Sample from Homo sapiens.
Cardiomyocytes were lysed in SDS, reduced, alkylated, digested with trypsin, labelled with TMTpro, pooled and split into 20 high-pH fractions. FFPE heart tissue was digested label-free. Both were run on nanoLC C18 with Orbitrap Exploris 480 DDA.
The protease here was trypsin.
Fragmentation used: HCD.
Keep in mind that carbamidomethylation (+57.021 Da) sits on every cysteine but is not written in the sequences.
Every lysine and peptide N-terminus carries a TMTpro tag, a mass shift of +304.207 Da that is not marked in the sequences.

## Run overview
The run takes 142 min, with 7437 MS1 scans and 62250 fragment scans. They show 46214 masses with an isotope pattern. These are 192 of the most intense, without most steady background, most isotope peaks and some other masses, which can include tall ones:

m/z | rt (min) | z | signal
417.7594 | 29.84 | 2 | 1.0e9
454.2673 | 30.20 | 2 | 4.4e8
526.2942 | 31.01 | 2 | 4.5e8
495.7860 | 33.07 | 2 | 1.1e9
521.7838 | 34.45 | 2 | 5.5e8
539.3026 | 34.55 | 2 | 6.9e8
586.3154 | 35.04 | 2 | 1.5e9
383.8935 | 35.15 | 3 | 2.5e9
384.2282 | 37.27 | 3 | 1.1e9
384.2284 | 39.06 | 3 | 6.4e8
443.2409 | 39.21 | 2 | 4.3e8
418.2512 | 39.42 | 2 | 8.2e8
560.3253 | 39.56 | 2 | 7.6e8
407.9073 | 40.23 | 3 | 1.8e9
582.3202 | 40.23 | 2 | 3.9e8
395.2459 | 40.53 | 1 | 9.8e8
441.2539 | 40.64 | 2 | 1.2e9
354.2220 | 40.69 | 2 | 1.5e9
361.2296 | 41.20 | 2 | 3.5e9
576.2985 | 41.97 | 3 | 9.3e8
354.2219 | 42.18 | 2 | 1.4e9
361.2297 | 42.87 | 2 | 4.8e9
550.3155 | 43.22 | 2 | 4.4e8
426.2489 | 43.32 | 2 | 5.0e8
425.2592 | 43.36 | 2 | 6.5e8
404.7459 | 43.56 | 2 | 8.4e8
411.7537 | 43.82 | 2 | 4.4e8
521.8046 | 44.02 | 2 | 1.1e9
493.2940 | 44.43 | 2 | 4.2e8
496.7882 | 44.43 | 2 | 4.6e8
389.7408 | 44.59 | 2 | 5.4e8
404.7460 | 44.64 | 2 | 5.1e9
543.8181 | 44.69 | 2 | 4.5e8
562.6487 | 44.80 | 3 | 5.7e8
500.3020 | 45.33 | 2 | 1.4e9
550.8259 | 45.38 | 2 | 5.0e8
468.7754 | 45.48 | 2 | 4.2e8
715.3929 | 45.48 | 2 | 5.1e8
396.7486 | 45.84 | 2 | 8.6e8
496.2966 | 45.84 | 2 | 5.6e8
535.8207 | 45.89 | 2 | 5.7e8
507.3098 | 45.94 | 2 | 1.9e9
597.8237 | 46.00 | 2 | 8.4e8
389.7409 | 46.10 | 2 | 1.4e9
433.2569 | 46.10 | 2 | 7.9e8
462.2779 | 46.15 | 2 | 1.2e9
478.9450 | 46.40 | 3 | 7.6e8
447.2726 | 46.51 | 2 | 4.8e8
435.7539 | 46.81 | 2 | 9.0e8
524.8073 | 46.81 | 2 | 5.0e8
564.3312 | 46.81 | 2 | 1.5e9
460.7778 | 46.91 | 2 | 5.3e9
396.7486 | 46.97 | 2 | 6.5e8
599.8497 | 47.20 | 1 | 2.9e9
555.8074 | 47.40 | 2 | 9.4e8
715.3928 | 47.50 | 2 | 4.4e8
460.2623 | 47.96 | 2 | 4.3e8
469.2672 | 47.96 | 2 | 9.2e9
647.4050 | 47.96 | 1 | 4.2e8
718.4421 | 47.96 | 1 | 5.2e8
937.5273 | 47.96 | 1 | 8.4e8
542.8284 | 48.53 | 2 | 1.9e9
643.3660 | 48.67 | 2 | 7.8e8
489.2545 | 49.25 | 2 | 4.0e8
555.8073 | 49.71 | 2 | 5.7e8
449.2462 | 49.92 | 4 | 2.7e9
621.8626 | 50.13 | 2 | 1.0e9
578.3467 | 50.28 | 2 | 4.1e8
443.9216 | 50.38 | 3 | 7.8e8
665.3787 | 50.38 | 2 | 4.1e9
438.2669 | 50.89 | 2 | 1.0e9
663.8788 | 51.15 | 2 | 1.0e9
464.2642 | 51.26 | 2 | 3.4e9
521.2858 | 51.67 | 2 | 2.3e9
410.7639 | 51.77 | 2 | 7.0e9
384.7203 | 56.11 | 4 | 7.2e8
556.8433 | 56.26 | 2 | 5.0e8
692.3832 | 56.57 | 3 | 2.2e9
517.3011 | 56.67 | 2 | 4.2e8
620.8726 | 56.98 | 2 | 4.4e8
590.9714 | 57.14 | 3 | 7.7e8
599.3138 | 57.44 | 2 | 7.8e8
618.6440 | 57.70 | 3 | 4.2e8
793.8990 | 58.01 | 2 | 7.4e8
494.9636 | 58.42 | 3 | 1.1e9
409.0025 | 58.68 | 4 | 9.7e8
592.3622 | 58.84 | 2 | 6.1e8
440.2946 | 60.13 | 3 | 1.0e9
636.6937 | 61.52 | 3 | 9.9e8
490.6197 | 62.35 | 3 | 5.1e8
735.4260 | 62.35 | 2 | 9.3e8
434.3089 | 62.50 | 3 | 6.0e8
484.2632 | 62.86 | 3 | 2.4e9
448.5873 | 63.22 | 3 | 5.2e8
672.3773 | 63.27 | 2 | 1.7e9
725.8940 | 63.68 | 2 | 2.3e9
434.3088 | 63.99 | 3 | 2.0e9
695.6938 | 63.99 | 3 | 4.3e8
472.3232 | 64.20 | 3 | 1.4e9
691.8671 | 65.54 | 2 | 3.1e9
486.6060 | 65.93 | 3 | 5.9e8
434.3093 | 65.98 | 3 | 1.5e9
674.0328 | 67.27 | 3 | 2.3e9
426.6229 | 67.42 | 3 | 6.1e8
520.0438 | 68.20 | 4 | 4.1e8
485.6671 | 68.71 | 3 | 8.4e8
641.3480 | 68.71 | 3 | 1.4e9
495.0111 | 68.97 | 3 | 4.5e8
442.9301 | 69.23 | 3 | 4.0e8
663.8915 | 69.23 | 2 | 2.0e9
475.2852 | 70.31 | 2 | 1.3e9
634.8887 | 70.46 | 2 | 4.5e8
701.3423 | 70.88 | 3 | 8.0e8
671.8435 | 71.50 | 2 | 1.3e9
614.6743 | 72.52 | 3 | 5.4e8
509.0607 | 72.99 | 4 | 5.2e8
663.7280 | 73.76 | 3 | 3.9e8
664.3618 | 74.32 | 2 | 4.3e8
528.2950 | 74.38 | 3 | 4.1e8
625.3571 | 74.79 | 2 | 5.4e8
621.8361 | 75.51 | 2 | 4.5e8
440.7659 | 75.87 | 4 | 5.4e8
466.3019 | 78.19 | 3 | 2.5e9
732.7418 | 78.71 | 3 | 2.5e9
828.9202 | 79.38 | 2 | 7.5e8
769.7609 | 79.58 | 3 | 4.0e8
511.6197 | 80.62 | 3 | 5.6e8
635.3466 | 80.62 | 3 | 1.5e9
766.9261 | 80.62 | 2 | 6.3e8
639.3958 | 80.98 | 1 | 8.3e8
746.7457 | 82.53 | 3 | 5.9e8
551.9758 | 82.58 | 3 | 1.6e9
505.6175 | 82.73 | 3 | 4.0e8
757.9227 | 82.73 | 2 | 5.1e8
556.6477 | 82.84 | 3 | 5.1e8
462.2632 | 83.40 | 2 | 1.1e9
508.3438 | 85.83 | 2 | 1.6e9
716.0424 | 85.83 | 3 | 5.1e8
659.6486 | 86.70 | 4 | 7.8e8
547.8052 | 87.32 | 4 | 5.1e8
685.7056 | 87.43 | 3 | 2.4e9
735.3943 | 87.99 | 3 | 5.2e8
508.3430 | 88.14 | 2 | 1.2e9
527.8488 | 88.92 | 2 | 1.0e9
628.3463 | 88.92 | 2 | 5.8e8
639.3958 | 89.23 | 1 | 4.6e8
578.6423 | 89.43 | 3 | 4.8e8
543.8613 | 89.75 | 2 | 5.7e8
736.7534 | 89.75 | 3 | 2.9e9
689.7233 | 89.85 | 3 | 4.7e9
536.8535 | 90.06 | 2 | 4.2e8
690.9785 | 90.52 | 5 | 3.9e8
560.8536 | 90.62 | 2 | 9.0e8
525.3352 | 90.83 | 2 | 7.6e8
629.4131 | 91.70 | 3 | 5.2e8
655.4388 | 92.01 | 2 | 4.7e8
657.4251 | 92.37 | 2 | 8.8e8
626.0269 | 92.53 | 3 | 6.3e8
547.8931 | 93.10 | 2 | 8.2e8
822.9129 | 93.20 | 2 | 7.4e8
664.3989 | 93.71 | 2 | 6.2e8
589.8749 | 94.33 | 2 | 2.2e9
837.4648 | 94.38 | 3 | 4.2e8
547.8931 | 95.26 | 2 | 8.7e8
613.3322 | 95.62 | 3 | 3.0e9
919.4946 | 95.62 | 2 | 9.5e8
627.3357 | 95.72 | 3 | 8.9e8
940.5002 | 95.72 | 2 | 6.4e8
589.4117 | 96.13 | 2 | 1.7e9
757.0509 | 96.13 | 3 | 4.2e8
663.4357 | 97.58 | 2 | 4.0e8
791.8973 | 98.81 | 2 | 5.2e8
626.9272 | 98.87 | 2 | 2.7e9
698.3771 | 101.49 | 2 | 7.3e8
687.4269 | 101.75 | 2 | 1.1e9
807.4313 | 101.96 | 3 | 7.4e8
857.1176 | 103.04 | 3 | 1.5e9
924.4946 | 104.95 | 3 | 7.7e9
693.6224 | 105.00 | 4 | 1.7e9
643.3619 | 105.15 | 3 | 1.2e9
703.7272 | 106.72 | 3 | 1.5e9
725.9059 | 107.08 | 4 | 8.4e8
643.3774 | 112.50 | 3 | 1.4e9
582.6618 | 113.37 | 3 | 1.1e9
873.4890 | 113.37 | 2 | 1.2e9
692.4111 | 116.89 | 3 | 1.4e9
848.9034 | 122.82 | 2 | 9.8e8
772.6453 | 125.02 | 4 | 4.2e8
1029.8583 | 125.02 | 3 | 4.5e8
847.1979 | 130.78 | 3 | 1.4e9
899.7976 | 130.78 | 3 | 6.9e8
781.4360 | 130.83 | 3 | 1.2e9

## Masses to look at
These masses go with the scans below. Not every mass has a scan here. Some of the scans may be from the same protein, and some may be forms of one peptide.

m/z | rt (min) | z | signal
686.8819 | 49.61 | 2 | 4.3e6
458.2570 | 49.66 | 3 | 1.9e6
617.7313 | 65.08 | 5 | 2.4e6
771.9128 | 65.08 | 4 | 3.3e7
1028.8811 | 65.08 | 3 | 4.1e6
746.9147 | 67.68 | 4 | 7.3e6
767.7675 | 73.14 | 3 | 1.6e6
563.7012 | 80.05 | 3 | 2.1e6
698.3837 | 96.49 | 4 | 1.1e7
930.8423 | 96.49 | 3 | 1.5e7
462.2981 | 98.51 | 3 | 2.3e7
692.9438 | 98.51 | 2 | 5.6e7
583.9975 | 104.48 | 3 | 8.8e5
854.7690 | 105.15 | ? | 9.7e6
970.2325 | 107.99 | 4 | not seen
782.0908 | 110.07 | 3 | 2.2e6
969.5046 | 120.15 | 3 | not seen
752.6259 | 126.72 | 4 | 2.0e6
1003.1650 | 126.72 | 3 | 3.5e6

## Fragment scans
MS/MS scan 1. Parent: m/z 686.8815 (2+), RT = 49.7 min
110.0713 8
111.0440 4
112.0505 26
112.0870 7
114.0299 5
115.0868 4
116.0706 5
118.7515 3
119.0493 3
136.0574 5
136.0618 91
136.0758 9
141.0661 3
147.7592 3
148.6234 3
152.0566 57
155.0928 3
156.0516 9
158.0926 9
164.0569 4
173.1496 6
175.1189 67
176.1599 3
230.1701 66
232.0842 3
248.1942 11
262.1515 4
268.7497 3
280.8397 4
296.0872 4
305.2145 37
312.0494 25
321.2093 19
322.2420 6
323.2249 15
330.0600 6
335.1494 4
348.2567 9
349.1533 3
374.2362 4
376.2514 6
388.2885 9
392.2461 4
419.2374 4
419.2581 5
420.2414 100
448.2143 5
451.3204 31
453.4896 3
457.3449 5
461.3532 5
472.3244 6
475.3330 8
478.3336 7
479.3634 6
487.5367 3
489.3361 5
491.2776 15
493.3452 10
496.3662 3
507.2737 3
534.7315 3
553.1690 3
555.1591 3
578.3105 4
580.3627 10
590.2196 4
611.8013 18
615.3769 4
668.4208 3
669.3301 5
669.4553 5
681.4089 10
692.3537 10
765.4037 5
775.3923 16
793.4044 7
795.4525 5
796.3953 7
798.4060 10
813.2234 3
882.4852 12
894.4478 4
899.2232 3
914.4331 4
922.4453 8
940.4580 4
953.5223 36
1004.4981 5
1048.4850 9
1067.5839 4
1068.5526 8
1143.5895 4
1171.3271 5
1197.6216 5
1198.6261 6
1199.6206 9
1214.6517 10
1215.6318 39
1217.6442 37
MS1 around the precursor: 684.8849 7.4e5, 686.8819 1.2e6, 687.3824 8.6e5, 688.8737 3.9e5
Assigned peaks: no assignments
Best match: none found

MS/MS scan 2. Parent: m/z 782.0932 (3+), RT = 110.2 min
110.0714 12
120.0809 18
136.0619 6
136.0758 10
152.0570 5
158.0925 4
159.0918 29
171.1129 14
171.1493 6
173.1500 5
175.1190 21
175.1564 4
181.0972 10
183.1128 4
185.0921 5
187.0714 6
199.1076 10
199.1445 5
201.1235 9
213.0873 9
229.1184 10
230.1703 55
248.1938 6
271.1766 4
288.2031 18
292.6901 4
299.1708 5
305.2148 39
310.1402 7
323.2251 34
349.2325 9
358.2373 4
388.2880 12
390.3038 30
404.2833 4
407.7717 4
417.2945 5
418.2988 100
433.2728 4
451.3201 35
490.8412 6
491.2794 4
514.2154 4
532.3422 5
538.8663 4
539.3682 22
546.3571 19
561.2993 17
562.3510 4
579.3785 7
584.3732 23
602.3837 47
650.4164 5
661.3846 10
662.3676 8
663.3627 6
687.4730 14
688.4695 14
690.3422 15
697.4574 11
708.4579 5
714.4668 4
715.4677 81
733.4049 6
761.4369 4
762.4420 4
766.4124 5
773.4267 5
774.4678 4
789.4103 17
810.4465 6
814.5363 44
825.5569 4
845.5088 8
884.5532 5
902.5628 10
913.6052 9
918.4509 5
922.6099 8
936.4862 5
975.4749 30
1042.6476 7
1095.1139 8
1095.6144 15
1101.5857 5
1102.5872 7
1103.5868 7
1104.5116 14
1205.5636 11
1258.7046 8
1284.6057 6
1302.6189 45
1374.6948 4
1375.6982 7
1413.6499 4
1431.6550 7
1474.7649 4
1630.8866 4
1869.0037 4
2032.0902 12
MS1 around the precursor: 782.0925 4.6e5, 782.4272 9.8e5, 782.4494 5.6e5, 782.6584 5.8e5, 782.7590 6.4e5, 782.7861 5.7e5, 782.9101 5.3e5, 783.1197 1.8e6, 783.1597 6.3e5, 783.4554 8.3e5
Assigned peaks: 175.1190 = y1 +R, 288.2031 = y2 +L, 561.2993 = y5 +SGE, 690.3422 = y6 +E, 789.4103 = y7 +V, 918.4509 = y8 +E, 975.4749 = y9 +G, 1104.5116 = y10 +E, 1205.5636 = y11 +T, 1302.6189 = y12 +P, 1431.6550 = y13 +E, 418.2988 = b1 +L, 602.3837 = b3 +PS, 715.4677 = b4 +I, 814.5363 = b5 +V, 913.6052 = b6 +V, 1042.6476 = b7 +E, 158.0925 = y1-NH3, 271.1766 = y2-NH3, 1284.6057 = y12-H2O, 1413.6499 = y13-H2O, 584.3732 = b3-H2O, 697.4574 = b4-H2O, 390.3038 = a1, 687.4730 = a4, 171.1129 = internal-PT-CO, 171.1493 = internal-VV-CO, 181.0972 = internal-PT-H2O, 183.1128 = internal-SI-H2O, 185.0921 = internal-PS, 187.0714 = internal-EG, 199.1076 = internal-PT, 199.1445 = internal-VV, 201.1235 = internal-SI, 229.1184 = internal-VE, 514.2154 = internal-PTEGE, 305.2148 = tag ion
Best match: LPSIVVEPTEGEVESGELR (0.99)
Protein: Protein LBH (LBH, Q53QV2)

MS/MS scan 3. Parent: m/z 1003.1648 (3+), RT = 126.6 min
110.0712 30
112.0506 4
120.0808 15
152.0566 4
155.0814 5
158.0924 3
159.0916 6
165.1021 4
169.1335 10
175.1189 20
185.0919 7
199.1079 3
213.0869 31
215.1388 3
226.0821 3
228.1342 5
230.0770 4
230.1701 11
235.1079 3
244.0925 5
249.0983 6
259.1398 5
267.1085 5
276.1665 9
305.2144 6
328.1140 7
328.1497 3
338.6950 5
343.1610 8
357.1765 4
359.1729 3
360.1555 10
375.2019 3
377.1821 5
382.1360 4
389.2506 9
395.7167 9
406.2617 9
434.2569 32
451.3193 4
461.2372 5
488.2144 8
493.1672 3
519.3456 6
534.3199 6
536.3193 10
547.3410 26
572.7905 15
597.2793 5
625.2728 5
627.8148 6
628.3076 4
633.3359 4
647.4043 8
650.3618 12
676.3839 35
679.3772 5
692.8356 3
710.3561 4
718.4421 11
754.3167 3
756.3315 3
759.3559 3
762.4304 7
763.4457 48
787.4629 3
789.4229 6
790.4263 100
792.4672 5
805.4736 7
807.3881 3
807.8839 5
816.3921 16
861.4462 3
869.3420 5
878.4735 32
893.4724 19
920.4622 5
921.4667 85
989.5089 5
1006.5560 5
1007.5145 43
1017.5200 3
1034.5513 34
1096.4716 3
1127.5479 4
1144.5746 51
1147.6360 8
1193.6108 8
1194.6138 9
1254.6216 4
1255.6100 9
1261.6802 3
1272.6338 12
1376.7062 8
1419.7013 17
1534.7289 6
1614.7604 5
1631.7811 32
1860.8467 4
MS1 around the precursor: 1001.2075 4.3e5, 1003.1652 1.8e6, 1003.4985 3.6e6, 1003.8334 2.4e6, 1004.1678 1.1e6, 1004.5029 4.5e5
Assigned peaks: 175.1189 = y1 +R, 276.1665 = y2 +T, 389.2506 = y3 +L, 536.3193 = y4 +F, 650.3618 = y5 +N, 763.4457 = y6 +L, 878.4735 = y7 +D, 1007.5145 = y8 +E, 1144.5746 = y9 +H, 572.7905 = y9(2+), 1272.6338 = y10 +Q, 1419.7013 = y11 +F, 710.3561 = y11(2+), 1534.7289 = y12 +D, 1631.7811 = y13 +P, 816.3921 = y13(2+), 1860.8467 = y15 +ND, 434.2569 = b1 +E, 547.3410 = b2 +I, 676.3839 = b3 +E, 790.4263 = b4 +N, 921.4667 = b5 +M, 1034.5513 = b6 +I, 1147.6360 = b7 +L, 1261.6802 = b8 +N, 1376.7062 = b9 +D, 158.0924 = y1-NH3, 259.1398 = y2-NH3, 633.3359 = y5-NH3, 861.4462 = y7-NH3, 989.5089 = y8-H2O, 1127.5479 = y9-NH3, 1254.6216 = y10-H2O, 1255.6100 = y10-NH3, 627.8148 = y10-H2O(2+), 628.3076 = y10-NH3(2+), 759.3559 = y12-NH3(2+), 1614.7604 = y13-NH3, 807.3881 = y13-H2O(2+), 807.8839 = y13-NH3(2+), 1017.5200 = b6-NH3, 406.2617 = a1, 519.3456 = a2, 762.4304 = a4, 893.4724 = a5, 1006.5560 = a6, 185.0919 = internal-DP-CO, 213.0869 = internal-DP, 215.1388 = internal-LT, 226.0821 = internal-EN-H2O, 228.1342 = internal-LN, 230.0770 = internal-ND, 244.0925 = internal-EN, 249.0983 = internal-HE-H2O, 267.1085 = internal-HE, 328.1140 = internal-DPD, 343.1610 = internal-LND, 357.1765 = internal-IEN, 359.1729 = internal-NMI, 360.1555 = internal-PDF, 375.2019 = internal-LNF, 382.1360 = internal-HED, 488.2144 = internal-IENM, 625.2728 = internal-PDFQH, 754.3167 = internal-PDFQHE, 110.0712 = Imm-H, 120.0808 = Imm-F, 305.2144 = tag ion
Best match: EIENMILNDPDFQHEDLNFLTR (0.99)
Protein: Peroxisomal acyl-coenzyme A oxidase 1 (ACOX1, Q15067)

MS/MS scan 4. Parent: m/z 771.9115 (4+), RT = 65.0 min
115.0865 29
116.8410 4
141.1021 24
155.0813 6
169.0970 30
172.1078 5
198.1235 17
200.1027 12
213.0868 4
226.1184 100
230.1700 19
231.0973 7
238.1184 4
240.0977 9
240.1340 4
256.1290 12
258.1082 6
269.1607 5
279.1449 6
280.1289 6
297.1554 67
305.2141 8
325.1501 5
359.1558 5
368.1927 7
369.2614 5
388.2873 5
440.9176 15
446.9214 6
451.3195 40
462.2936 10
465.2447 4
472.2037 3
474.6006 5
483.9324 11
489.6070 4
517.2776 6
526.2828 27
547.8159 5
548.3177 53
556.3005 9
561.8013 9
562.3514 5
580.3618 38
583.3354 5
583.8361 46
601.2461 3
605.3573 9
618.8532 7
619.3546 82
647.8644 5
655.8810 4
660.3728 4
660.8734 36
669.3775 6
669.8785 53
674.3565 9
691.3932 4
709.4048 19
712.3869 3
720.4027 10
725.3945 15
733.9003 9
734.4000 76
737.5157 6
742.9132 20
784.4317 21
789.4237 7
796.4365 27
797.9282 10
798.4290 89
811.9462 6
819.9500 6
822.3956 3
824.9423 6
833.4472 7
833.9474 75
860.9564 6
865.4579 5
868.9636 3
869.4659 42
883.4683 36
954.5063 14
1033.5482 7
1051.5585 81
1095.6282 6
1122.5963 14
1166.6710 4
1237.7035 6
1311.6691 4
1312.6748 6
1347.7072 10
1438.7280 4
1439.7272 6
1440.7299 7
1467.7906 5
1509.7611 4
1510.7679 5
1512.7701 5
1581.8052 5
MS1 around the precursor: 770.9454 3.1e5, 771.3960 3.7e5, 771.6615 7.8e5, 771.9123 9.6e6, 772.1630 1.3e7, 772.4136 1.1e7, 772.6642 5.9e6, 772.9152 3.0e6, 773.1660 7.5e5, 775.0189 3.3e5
Assigned peaks: 451.3195 = y1 +K, 580.3618 = y2 +E, 709.4048 = y3 +E, 796.4365 = y4 +S, 883.4683 = y5 +S, 954.5063 = y6 +A, 1051.5585 = y7 +P, 526.2828 = y7(2+), 1122.5963 = y8 +A, 561.8013 = y8(2+), 1347.7072 = y10 +PQ, 674.3565 = y10(2+), 737.5157 = b1 +K, 369.2614 = b1(2+), 462.2936 = b3(2+) +GE, 1095.6282 = b5 +GD, 548.3177 = b5(2+), 1166.6710 = b6 +A, 583.8361 = b6(2+), 1237.7035 = b7 +A, 619.3546 = b7(2+), 669.8785 = b8(2+) +T, 1467.7906 = b9 +E, 734.4000 = b9(2+), 798.4290 = b10(2+) +Q, 833.9474 = b11(2+) +A, 869.4659 = b12(2+) +A, 562.3514 = y2-H2O, 691.3932 = y3-H2O, 865.4579 = y5-H2O, 1033.5482 = y7-H2O, 517.2776 = y7-H2O(2+), 660.8734 = b8-H2O(2+), 725.3945 = b9-H2O(2+), 789.4237 = b10-H2O(2+), 824.9423 = b11-H2O(2+), 860.9564 = b12-NH3(2+), 141.1021 = internal-AP-CO, 169.0970 = internal-AP, 172.1078 = internal-QA-CO, 198.1235 = internal-PQ-CO, 200.1027 = internal-QA, 213.0868 = internal-TE-H2O, 226.1184 = internal-PQ, 231.0973 = internal-TE, 238.1184 = internal-PAS-H2O, 240.0977 = internal-EQ-H2O, 240.1340 = internal-AAP, 256.1290 = internal-PAS, 258.1082 = internal-EQ, 297.1554 = internal-APQ, 359.1558 = internal-TEQ, 368.1927 = internal-QAAP, 465.2447 = internal-PQAPA, 472.2037 = internal-PASSE, 601.2461 = internal-PASSEE, 305.2141 = tag ion
Best match: KGEGDAATEQAAPQAPASSEEK (0.99)
Protein: Neuromodulin (GAP43, P17677)

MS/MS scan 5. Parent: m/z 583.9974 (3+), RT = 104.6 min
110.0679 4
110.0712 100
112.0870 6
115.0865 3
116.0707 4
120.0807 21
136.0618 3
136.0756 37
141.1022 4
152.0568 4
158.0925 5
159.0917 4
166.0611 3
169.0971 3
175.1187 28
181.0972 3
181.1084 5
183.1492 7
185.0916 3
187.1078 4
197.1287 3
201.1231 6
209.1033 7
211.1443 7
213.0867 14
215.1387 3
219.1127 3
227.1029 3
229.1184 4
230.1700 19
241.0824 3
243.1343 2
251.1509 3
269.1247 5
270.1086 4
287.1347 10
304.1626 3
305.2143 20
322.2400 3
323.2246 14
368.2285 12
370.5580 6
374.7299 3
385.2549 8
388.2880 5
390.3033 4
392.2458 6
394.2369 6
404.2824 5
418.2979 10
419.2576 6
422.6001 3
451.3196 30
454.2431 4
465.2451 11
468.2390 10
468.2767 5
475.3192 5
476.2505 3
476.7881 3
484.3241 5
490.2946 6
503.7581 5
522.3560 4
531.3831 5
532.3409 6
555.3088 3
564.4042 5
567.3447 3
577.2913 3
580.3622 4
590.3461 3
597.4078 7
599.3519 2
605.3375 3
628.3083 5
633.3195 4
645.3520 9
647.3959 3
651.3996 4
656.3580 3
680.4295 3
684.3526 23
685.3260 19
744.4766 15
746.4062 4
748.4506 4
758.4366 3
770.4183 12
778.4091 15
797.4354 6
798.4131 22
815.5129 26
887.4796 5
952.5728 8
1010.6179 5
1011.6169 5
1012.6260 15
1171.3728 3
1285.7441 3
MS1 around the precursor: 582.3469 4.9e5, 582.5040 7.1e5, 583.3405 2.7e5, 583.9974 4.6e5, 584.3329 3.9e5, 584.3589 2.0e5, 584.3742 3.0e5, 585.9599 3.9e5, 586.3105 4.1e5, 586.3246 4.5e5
Assigned peaks: 175.1187 = y1 +R, 385.2549 = y3 +PI, 484.3241 = y4 +V, 597.4078 = y5 +I, 744.4766 = y6 +F, 815.5129 = y7 +A, 952.5728 = y8 +H, 476.7881 = y8(2+), 1285.7441 = y11 +YGL, 465.2451 = b1 +C, 628.3083 = b2 +Y, 685.3260 = b3 +G, 798.4131 = b4 +L, 468.2390 = b5(2+) +H, 503.7581 = b6(2+) +A, 577.2913 = b7(2+) +F, 158.0925 = y1-NH3, 368.2285 = y3-NH3, 468.2767 = y8-NH3(2+), 770.4183 = a4, 181.1084 = internal-HA-CO, 183.1492 = internal-PI-CO, 197.1287 = internal-VP, 209.1033 = internal-HA, 211.1443 = internal-PI, 219.1127 = internal-AF, 251.1509 = internal-LH, 110.0712 = Imm-H, 112.0870 = Imm-R-NH3, 120.0807 = Imm-F, 136.0756 = Imm-Y, 305.2143 = tag ion
Best match: CYGLHAFIVPIR (0.99)
Protein: Peroxisomal acyl-coenzyme A oxidase 1 (ACOX1, Q15067)

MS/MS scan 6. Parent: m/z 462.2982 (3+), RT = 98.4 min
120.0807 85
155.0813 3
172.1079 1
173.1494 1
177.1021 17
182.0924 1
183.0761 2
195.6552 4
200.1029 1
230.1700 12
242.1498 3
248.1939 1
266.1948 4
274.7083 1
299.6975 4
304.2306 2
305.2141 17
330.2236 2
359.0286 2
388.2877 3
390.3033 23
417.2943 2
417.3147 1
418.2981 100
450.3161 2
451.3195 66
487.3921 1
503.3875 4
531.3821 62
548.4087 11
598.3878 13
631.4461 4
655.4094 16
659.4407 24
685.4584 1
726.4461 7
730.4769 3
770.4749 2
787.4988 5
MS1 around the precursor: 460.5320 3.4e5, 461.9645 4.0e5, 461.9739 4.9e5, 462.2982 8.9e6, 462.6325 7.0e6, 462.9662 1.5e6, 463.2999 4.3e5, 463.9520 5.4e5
Assigned peaks: 451.3195 = y1 +K, 598.3878 = y2 +F, 299.6975 = y2(2+), 655.4094 = y3 +G, 726.4461 = y4 +A, 418.2981 = b1 +I, 531.3821 = b2 +L, 659.4407 = b3 +Q, 730.4769 = b4 +A, 787.4988 = b5 +G, 770.4749 = b5-NH3, 390.3033 = a1, 503.3875 = a2, 631.4461 = a3, 172.1079 = internal-QA-CO, 200.1029 = internal-QA, 242.1498 = internal-LQ, 120.0807 = Imm-F, 305.2141 = tag ion
Best match: ILQAGFK (0.99)
Protein: Microtubule-associated protein RP/EB family member 1 (MAPRE1, Q15691)

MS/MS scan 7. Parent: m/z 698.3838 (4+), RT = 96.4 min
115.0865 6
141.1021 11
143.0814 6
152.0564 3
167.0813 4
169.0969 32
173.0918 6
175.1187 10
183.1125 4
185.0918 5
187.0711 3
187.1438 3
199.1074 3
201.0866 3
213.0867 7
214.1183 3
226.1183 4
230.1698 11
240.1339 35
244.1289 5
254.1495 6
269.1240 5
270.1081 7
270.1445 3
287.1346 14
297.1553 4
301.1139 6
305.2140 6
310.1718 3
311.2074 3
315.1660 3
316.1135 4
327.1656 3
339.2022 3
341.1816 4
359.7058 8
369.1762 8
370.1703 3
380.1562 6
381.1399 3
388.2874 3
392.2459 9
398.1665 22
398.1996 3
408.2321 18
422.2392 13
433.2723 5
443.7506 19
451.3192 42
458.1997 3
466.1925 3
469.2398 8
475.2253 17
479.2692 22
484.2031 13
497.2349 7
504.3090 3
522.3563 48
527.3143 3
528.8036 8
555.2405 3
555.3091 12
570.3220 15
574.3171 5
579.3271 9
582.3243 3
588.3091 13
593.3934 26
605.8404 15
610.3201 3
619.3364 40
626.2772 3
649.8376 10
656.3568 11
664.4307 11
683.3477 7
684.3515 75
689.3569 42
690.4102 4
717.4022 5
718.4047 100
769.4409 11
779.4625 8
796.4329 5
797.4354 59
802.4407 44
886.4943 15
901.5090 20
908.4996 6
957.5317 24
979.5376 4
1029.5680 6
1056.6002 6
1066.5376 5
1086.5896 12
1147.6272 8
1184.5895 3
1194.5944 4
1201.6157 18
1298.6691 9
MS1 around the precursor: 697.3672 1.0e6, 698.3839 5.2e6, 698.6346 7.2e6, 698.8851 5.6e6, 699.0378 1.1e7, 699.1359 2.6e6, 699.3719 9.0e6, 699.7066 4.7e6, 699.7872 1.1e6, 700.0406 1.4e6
Assigned peaks: 451.3192 = y1 +K, 522.3563 = y2 +A, 593.3934 = y3 +A, 664.4307 = y4 +A, 779.4625 = y5 +D, 908.4996 = y6 +E, 979.5376 = y7 +A, 1147.6272 = y9 +PA, 574.3171 = y9(2+), 1086.5896 = y21(2+), 433.2723 = b1 +Q, 504.3090 = b2 +A, 619.3364 = b3 +D, 718.4047 = b4 +V, 886.4943 = b6 +PA, 957.5317 = b7 +A, 1056.6002 = b8 +V, 690.4102 = a4, 214.1183 = internal-AAA, 226.1183 = internal-TAA-H2O, 240.1339 = internal-PAA, 244.1289 = internal-TAA, 270.1445 = internal-TPA, 315.1660 = internal-TAAA, 316.1135 = internal-AED, 339.2022 = internal-VPAA, 341.1816 = internal-TPAA, 369.1762 = internal-PAAE, 484.2031 = internal-PAAED, 555.2405 = internal-PAAEDA, 305.2140 = tag ion
Best match: QADVPAAVTAAAATTPAAEDAAAK (0.99)
Protein: Neuromodulin (GAP43, P17677)

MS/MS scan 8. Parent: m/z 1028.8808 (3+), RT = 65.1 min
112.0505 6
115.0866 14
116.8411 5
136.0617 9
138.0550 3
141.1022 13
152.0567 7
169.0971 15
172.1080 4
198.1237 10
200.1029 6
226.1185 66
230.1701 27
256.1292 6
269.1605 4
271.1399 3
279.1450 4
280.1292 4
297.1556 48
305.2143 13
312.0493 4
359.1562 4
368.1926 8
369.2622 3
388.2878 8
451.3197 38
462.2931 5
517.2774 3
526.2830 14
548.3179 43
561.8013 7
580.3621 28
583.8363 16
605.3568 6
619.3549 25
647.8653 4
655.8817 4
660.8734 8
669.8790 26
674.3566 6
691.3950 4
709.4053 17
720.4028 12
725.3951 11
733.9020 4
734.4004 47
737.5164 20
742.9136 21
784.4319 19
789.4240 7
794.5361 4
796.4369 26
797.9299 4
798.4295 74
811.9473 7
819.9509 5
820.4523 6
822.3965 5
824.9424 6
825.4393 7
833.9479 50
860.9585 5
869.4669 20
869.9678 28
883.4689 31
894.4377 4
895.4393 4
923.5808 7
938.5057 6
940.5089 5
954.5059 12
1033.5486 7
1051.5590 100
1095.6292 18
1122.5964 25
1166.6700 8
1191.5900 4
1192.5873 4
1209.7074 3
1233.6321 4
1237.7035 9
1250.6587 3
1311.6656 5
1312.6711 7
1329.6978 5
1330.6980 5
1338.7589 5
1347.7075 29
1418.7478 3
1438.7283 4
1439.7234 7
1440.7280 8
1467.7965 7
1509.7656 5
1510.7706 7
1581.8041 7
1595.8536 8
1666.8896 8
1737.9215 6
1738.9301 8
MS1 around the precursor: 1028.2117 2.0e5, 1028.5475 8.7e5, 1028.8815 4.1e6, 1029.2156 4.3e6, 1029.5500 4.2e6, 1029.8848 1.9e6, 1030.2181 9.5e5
The same neutral mass as scan 4, in a different charge state and at about the same time. Shared peaks include scan 4's y5, y6, y7, y7(2+), y8, y8(2+), y10 and y10(2+).
Assigned peaks: 451.3197 = y1 +K, 580.3621 = y2 +E, 709.4053 = y3 +E, 796.4369 = y4 +S, 883.4689 = y5 +S, 954.5059 = y6 +A, 1051.5590 = y7 +P, 526.2830 = y7(2+), 1122.5964 = y8 +A, 561.8013 = y8(2+), 1250.6587 = y9 +Q, 1347.7075 = y10 +P, 674.3566 = y10(2+), 1418.7478 = y11 +A, 737.5164 = b1 +K, 369.2622 = b1(2+), 794.5361 = b2 +G, 923.5808 = b3 +E, 462.2931 = b3(2+), 1095.6292 = b5 +GD, 548.3179 = b5(2+), 1166.6700 = b6 +A, 583.8363 = b6(2+), 1237.7035 = b7 +A, 619.3549 = b7(2+), 1338.7589 = b8 +T, 669.8790 = b8(2+), 1467.7965 = b9 +E, 734.4004 = b9(2+), 1595.8536 = b10 +Q, 798.4295 = b10(2+), 1666.8896 = b11 +A, 833.9479 = b11(2+), 1737.9215 = b12 +A, 869.4669 = b12(2+), 691.3950 = y3-H2O, 1033.5486 = y7-H2O, 517.2774 = y7-H2O(2+), 1233.6321 = y9-NH3, 1329.6978 = y10-H2O, 660.8734 = b8-H2O(2+), 725.3951 = b9-H2O(2+), 789.4240 = b10-H2O(2+), 824.9424 = b11-H2O(2+), 825.4393 = b11-NH3(2+), 860.9585 = b12-NH3(2+), 1209.7074 = a7, 141.1022 = internal-AP-CO, 169.0971 = internal-AP, 172.1080 = internal-QA-CO, 198.1237 = internal-PQ-CO, 200.1029 = internal-QA, 226.1185 = internal-PQ, 256.1292 = internal-PAS, 271.1399 = internal-QAA, 297.1556 = internal-APQ, 359.1562 = internal-TEQ, 368.1926 = internal-QAAP, 305.2143 = tag ion, 869.9678 = b12(2+) 13C, 1330.6980 = y10-H2O 13C, 1738.9301 = b12 13C
Best match: KGEGDAATEQAAPQAPASSEEK (0.99)
Protein: Neuromodulin (GAP43, P17677)

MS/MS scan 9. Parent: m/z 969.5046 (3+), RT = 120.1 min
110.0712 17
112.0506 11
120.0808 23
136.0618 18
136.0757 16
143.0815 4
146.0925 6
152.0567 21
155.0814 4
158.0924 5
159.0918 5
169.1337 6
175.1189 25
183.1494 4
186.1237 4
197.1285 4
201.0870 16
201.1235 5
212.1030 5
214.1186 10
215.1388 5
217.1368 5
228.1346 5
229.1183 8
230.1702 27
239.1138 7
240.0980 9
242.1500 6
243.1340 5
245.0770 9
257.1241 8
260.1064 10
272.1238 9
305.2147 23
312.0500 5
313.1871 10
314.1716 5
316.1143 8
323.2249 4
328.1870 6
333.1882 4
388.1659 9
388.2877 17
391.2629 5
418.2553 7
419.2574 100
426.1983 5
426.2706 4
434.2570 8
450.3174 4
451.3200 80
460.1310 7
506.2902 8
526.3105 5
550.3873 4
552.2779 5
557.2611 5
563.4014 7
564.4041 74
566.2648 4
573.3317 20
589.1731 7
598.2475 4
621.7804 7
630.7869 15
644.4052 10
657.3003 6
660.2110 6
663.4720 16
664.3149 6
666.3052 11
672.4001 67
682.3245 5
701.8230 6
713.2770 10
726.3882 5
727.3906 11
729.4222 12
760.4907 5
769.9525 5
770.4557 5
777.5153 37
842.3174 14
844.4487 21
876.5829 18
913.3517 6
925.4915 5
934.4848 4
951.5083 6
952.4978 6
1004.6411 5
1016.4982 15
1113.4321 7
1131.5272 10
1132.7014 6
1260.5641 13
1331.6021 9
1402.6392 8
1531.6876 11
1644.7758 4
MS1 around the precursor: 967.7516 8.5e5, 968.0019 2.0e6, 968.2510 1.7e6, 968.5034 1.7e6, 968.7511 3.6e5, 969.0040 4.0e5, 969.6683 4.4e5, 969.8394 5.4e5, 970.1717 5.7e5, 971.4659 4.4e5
Assigned peaks: 451.3200 = y1 +K, 564.4041 = y2 +L, 663.4720 = y3 +V, 777.5153 = y4 +N, 876.5829 = y5 +V, 1004.6411 = y6 +Q, 1132.7014 = y7 +Q, 419.2574 = b1 +N, 573.3317 = b3 +PG, 672.4001 = b4 +V, 729.4222 = b5 +G, 760.4907 = y4-NH3, 391.2629 = a1, 644.4052 = a4, 214.1186 = internal-GVG, 272.1238 = internal-EAA, 313.1871 = internal-VNV, 314.1716 = internal-AEL, 316.1143 = internal-DEA, 388.1659 = internal-MQQ, 426.2706 = internal-VNVL, 305.2147 = tag ion
Best match: NPGVGNGDDEAAELMQQVNVLK (0.90)
Protein: Microtubule-associated protein RP/EB family member 1 (MAPRE1, Q15691)

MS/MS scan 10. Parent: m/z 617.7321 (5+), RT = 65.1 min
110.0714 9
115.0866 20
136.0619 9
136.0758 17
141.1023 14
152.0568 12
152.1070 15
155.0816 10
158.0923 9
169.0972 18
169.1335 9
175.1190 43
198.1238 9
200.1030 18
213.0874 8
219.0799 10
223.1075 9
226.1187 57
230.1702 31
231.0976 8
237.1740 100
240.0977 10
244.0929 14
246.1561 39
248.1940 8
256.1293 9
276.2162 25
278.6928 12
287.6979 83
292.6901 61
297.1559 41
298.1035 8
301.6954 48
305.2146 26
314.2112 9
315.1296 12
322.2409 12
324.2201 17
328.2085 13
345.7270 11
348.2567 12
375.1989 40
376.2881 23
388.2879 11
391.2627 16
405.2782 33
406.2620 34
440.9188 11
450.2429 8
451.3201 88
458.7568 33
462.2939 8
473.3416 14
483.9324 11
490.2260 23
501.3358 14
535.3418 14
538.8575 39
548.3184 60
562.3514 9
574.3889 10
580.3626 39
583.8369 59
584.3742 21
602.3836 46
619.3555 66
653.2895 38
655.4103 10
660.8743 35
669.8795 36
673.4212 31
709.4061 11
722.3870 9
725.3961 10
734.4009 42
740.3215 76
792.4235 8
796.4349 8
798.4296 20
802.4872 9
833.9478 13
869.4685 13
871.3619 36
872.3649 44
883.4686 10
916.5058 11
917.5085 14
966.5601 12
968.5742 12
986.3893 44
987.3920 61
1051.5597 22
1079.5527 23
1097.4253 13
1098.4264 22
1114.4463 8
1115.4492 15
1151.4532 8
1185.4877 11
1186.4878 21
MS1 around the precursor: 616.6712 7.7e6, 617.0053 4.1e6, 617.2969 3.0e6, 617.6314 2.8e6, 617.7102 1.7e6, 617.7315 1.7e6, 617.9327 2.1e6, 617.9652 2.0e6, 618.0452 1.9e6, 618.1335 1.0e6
The same neutral mass as scan 8, at another charge and at about the same time. The peaks in common include that scan's b11(2+), b12(2+), y1, y2, y3, y4, y5 and y7.
Assigned peaks: 451.3201 = y1 +K, 580.3626 = y2 +E, 709.4061 = y3 +E, 796.4349 = y4 +S, 883.4686 = y5 +S, 1051.5597 = y7 +PA, 462.2939 = b3(2+) +KGE, 548.3184 = b5(2+) +GD, 583.8369 = b6(2+) +A, 619.3555 = b7(2+) +A, 669.8795 = b8(2+) +T, 734.4009 = b9(2+) +E, 798.4296 = b10(2+) +Q, 833.9478 = b11(2+) +A, 869.4685 = b12(2+) +A, 562.3514 = y2-H2O, 660.8743 = b8-H2O(2+), 725.3961 = b9-H2O(2+), 244.0929 = internal-GEG, 256.1293 = internal-PAS, 297.1559 = internal-APQ, 315.1296 = internal-GDAA, 305.2146 = tag ion
Best match: KGEGDAATEQAAPQAPASSEEK (0.99)
Protein: Neuromodulin (GAP43, P17677)

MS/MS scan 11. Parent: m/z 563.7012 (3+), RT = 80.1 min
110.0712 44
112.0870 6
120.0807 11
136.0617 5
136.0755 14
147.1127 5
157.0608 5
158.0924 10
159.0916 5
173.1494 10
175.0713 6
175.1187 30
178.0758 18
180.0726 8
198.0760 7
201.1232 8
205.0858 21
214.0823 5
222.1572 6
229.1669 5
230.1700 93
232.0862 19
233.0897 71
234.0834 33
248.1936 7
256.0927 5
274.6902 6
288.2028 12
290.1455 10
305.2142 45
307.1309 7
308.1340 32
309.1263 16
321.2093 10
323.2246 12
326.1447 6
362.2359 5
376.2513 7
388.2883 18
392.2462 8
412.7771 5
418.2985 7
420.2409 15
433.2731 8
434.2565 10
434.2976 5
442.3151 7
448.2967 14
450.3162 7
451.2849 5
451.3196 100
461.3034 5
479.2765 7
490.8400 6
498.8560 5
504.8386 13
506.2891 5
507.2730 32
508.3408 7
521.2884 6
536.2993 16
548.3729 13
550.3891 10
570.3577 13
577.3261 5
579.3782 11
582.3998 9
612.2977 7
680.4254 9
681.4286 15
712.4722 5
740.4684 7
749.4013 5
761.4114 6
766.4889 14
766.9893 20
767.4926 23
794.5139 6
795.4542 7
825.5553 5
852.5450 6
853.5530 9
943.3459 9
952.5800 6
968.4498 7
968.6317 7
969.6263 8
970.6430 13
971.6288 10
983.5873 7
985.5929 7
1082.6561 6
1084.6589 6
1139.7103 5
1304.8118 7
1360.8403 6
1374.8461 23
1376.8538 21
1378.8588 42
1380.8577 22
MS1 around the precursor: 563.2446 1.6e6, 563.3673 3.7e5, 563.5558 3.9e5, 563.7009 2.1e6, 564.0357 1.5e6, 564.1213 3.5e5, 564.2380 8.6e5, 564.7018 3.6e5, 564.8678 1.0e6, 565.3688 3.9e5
Assigned peaks: 451.3196 = y1 +K, 550.3891 = y2 +V, 681.4286 = y3 +M, 794.5139 = y4 +I, 952.5800 = y6 +SA, 412.7771 = b2(2+) +KS, 448.2967 = b3(2+) +A, 504.8386 = b4(2+) +I, 1139.7103 = b5 +M, 570.3577 = b5(2+), 434.2976 = y1-NH3, 305.2142 = tag ion
Best match: KSAIMVK (0.90)
Protein: Peroxisomal acyl-coenzyme A oxidase 1 (ACOX1, Q15067)

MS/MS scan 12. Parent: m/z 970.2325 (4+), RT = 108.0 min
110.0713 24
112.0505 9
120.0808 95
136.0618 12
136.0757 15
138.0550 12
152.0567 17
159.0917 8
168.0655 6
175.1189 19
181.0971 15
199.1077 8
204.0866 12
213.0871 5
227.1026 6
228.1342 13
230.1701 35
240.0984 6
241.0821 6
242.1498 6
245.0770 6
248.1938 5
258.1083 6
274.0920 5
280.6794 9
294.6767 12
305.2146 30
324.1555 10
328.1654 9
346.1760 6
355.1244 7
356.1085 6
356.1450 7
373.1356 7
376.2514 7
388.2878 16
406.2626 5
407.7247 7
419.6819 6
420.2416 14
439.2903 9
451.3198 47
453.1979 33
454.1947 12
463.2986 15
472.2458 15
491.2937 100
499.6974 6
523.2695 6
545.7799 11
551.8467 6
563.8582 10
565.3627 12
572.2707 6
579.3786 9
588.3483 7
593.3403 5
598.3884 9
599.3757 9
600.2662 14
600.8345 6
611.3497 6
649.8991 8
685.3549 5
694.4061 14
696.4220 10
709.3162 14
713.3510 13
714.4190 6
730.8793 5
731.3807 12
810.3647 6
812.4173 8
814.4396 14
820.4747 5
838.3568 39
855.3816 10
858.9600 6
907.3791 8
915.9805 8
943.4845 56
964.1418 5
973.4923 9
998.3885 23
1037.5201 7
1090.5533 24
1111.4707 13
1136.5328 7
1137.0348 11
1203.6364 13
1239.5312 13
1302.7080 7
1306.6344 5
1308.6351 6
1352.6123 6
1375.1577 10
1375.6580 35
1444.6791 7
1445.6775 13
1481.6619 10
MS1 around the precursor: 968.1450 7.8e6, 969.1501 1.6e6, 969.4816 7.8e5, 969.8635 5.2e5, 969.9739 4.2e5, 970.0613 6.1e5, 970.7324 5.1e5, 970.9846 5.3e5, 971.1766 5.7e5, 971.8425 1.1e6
Assigned peaks: 451.3198 = y1 +K, 565.3627 = y2 +N, 694.4061 = y3 +E, 563.8582 = y4(2+) +K, 599.3757 = y5(2+) +A, 649.8991 = y6(2+) +T, 714.4190 = y7(2+) +E, 858.9600 = y9(2+) +CE, 915.9805 = y10(2+) +N, 973.4923 = y11(2+) +D, 1037.5201 = y12(2+) +Q, 491.2937 = b1 +W, 588.3483 = b2 +P, 814.4396 = b4 +PE, 943.4845 = b5 +E, 1090.5533 = b6 +F, 1203.6364 = b7 +L, 1302.7080 = b8 +V, 463.2986 = a1, 324.1555 = internal-PPE, 355.1244 = internal-QED-H2O, 356.1450 = internal-PEE, 373.1356 = internal-QED, 453.1979 = internal-PPEE, 600.2662 = internal-PPEEF, 713.3510 = internal-PPEEFL, 120.0808 = Imm-F, 159.0917 = Imm-W, 305.2146 = tag ion
Best match: WPPEEFLVQEDEQDNCEETAKENK at M+1 (0.99)
Protein: Protein LBH (LBH, Q53QV2)

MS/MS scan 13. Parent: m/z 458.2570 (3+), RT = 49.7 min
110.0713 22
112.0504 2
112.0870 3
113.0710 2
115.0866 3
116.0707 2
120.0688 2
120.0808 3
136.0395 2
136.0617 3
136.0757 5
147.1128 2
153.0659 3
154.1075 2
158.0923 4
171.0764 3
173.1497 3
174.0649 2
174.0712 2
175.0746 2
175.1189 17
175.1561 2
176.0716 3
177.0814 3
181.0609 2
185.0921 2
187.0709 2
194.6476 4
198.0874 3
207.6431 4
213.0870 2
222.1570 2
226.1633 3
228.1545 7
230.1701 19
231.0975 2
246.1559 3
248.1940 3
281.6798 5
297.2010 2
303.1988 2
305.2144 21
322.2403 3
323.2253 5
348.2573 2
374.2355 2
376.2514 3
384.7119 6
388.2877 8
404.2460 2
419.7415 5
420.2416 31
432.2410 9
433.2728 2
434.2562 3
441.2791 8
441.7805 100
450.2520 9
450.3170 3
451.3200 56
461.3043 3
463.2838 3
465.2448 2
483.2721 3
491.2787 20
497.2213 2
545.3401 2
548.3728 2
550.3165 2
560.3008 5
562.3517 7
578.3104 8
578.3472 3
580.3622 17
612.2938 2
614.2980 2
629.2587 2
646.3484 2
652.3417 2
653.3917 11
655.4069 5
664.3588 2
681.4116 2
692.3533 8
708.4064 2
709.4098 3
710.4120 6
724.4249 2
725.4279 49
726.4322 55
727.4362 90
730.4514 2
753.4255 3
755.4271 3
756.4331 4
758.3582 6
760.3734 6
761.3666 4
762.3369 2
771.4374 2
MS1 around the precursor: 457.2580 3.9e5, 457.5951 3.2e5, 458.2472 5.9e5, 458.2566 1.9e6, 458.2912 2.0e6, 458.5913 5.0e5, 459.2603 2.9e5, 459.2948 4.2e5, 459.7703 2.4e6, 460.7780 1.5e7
Assigned peaks: no assignments
Best match: no reliable match

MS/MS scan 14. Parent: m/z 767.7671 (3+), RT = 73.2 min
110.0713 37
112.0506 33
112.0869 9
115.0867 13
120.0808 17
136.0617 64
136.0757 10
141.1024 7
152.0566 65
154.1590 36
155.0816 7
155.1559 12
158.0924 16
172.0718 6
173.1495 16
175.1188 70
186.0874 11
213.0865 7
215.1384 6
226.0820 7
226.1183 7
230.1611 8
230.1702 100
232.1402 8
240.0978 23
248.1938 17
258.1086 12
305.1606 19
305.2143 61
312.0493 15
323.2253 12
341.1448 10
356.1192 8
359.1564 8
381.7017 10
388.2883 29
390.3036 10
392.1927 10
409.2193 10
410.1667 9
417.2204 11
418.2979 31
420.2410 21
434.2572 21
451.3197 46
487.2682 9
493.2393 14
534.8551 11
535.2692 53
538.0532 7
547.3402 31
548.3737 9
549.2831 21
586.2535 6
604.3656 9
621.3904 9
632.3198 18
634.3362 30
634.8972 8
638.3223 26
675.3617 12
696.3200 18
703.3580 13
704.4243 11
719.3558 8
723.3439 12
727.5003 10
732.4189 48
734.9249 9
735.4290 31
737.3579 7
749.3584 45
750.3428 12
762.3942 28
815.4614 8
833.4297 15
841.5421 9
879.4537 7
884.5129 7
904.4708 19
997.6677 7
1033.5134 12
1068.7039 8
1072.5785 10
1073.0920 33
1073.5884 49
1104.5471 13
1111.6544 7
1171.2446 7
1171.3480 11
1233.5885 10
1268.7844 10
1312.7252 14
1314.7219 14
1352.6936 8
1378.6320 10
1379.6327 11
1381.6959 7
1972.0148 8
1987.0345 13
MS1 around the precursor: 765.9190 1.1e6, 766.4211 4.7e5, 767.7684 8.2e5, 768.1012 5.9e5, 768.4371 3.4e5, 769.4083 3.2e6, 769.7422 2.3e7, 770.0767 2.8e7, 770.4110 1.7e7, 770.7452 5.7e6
Assigned peaks: 451.3197 = y1 +K, 997.6677 = y3 +NK, 1068.7039 = y4 +A, 534.8551 = y4(2+), 1268.7844 = y6 +AE, 634.8972 = y6(2+), 420.2410 = b1 +D, 535.2692 = b2 +D, 634.3362 = b3 +V, 762.3942 = b4 +Q, 833.4297 = b5 +A, 904.4708 = b6 +A, 1033.5134 = b7 +E, 1104.5471 = b8 +A, 1233.5885 = b9 +E, 305.2143 = tag ion
Best match: DDVQAAEAEANKK (0.99)
Protein: Neuromodulin (GAP43, P17677)

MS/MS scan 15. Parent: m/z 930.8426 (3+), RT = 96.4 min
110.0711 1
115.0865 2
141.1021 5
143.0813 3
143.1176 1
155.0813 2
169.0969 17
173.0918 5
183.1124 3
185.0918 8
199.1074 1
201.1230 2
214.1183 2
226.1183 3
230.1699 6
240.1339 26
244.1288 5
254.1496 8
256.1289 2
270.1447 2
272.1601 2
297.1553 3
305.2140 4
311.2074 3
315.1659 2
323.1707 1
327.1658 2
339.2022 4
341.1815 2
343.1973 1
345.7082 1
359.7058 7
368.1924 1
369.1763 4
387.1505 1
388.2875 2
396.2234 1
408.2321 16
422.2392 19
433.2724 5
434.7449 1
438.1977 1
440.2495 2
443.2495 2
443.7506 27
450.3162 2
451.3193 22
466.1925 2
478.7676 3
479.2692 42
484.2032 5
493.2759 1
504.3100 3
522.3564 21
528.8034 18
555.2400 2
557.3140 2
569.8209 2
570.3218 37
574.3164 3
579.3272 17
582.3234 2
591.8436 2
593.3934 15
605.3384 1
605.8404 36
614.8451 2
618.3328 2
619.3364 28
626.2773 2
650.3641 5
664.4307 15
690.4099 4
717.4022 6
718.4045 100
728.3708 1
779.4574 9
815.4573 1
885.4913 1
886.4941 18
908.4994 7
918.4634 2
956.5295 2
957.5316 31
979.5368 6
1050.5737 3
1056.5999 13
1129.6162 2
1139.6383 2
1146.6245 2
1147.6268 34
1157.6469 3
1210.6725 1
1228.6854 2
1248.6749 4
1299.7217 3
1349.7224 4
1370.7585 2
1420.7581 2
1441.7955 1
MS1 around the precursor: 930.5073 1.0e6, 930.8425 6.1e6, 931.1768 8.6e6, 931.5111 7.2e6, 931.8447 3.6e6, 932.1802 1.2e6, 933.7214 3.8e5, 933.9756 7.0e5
Same neutral mass as scan 7, at another charge and at about the same time. Recurring here: that scan's y2, y3, y4, y5, y6, y7, y9 and y9(2+).
Assigned peaks: 451.3193 = y1 +K, 522.3564 = y2 +A, 593.3934 = y3 +A, 664.4307 = y4 +A, 779.4574 = y5 +D, 908.4994 = y6 +E, 979.5368 = y7 +A, 1050.5737 = y8 +A, 1147.6268 = y9 +P, 574.3164 = y9(2+), 1248.6749 = y10 +T, 1349.7224 = y11 +T, 1420.7581 = y12 +A, 433.2724 = b1 +Q, 504.3100 = b2 +A, 619.3364 = b3 +D, 718.4045 = b4 +V, 815.4573 = b5 +P, 886.4941 = b6 +A, 957.5316 = b7 +A, 1056.5999 = b8 +V, 1157.6469 = b9 +T, 1228.6854 = b10 +A, 1299.7217 = b11 +A, 1370.7585 = b12 +A, 1441.7955 = b13 +A, 1129.6162 = y9-H2O, 1139.6383 = b9-H2O, 1210.6725 = b10-H2O, 690.4099 = a4, 115.0865 = internal-AA-CO, 141.1021 = internal-PA-CO, 143.0813 = internal-AA, 155.0813 = internal-TA-H2O, 169.0969 = internal-PA, 173.0918 = internal-TA, 183.1124 = internal-VT-H2O, 199.1074 = internal-TP, 201.1230 = internal-VT, 214.1183 = internal-AAA, 226.1183 = internal-TAA-H2O, 240.1339 = internal-PAA, 244.1288 = internal-TAA, 254.1496 = internal-AVT-H2O, 270.1447 = internal-TPA, 272.1601 = internal-AVT, 315.1659 = internal-TAAA, 339.2022 = internal-VPAA, 341.1815 = internal-TPAA, 343.1973 = internal-AAVT, 369.1763 = internal-PAAE, 387.1505 = internal-AAED, 440.2495 = internal-PAAVT, 484.2032 = internal-PAAED, 555.2400 = internal-PAAEDA, 305.2140 = tag ion
Best match: QADVPAAVTAAAATTPAAEDAAAK (0.99)
Protein: Neuromodulin (GAP43, P17677)

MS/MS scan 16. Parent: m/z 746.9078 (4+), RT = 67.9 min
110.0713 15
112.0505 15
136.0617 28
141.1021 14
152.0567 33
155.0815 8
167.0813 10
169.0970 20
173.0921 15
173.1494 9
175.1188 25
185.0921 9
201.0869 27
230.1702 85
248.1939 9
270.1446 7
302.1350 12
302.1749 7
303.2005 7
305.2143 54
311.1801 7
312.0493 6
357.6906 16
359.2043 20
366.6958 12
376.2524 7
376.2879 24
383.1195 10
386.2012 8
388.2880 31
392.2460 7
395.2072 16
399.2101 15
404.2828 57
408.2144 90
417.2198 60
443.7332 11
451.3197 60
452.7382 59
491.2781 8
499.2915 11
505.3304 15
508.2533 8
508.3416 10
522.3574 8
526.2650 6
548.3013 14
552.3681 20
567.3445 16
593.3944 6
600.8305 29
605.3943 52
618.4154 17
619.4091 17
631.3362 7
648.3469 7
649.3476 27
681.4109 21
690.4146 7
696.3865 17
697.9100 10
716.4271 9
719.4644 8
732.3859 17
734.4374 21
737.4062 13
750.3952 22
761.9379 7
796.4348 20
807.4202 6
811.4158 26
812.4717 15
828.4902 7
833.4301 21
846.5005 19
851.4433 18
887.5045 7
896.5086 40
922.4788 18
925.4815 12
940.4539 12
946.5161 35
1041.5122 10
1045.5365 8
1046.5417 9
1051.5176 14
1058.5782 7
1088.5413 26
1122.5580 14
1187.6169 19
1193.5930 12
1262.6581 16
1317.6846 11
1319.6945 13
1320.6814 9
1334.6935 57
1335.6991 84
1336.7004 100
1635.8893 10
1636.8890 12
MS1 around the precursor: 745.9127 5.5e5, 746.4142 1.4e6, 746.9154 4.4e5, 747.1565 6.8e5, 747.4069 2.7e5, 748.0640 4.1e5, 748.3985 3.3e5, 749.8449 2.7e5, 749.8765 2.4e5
Assigned peaks: 451.3197 = y1 +K, 508.3416 = y2 +G, 605.3943 = y3 +P, 303.2005 = y3(2+), 734.4374 = y4 +E, 946.5161 = y6 +PD, 761.9379 = y9(2+) +GSK, 896.5086 = y12(2+) +PAT, 491.2781 = b2 +GE, 548.3013 = b3 +G, 649.3476 = b4 +T, 750.3952 = b5 +T, 851.4433 = b6 +T, 922.4788 = b7 +A, 1051.5176 = b8 +E, 1122.5580 = b9 +A, 1193.5930 = b10 +A, 716.4271 = y4-H2O, 359.2043 = y4-NH3(2+), 887.5045 = y12-H2O(2+), 1058.5782 = y16-H2O(2+), 631.3362 = b4-H2O, 732.3859 = b5-H2O, 833.4301 = b6-H2O, 270.1446 = internal-PAT, 302.1350 = internal-TAE, 846.5005 = internal-PATGSK, 305.2143 = tag ion
Best match: GEGTTTAEAAPATGSKPDEPGK (0.99)
Protein: Neuromodulin (GAP43, P17677)
Apparently also in the isolation window: VYEDETK/2 at m/z 746.41, with 552.3681 = y2, 567.3445 = b2, 681.4109 = y3, 696.3865 = b3, 796.4348 = y4, 811.4158 = b4, 925.4815 = y5, 940.4539 = b5, 1041.5122 = b6, 1088.5413 = y6

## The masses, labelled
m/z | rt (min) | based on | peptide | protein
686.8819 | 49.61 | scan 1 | unknown | -
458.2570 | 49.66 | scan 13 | unknown | -
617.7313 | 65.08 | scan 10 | KGEGDAATEQAAPQAPASSEEK | GAP43
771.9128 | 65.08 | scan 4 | KGEGDAATEQAAPQAPASSEEK | GAP43
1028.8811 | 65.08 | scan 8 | KGEGDAATEQAAPQAPASSEEK | GAP43
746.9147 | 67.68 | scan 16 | GEGTTTAEAAPATGSKPDEPGK | GAP43
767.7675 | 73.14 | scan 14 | DDVQAAEAEANKK | GAP43
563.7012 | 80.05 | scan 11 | KSAIMVK | ACOX1
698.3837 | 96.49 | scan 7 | QADVPAAVTAAAATTPAAEDAAAK | GAP43
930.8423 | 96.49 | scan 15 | QADVPAAVTAAAATTPAAEDAAAK | GAP43
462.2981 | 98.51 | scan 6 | ILQAGFK | MAPRE1
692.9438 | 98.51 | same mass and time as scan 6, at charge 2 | ILQAGFK | MAPRE1
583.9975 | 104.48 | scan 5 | CYGLHAFIVPIR | ACOX1
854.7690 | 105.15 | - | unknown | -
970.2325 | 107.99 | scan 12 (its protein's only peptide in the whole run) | WPPEEFLVQEDEQDNCEETAKENK at M+1 | LBH (rests on one peptide)
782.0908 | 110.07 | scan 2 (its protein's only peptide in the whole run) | LPSIVVEPTEGEVESGELR | LBH (rests on one peptide)
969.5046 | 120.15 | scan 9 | NPGVGNGDDEAAELMQQVNVLK | MAPRE1
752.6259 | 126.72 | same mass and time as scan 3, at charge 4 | EIENMILNDPDFQHEDLNFLTR | ACOX1
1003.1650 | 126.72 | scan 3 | EIENMILNDPDFQHEDLNFLTR | ACOX1

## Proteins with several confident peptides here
- Scans 2 and 12: 2 peptides of Protein LBH (LBH, Q53QV2). These scans cover residues 61-103 of its 105 residues.
- Scans 3, 5 and 11: 3 peptides of Peroxisomal acyl-coenzyme A oxidase 1 (ACOX1, Q15067). These scans cover residues 35-56, 66-72 and 199-210 of its 660 residues.
- Scans 4, 7, 8, 10, 14, 15 and 16: 4 peptides of Neuromodulin (GAP43, P17677). These scans cover residues 57-69, 82-103, 113-134 and 167-190 of its 238 residues.
- Scans 6 and 9: 2 peptides of Microtubule-associated protein RP/EB family member 1 (MAPRE1, Q15691). These scans cover residues 77-83 and 183-204 of its 268 residues.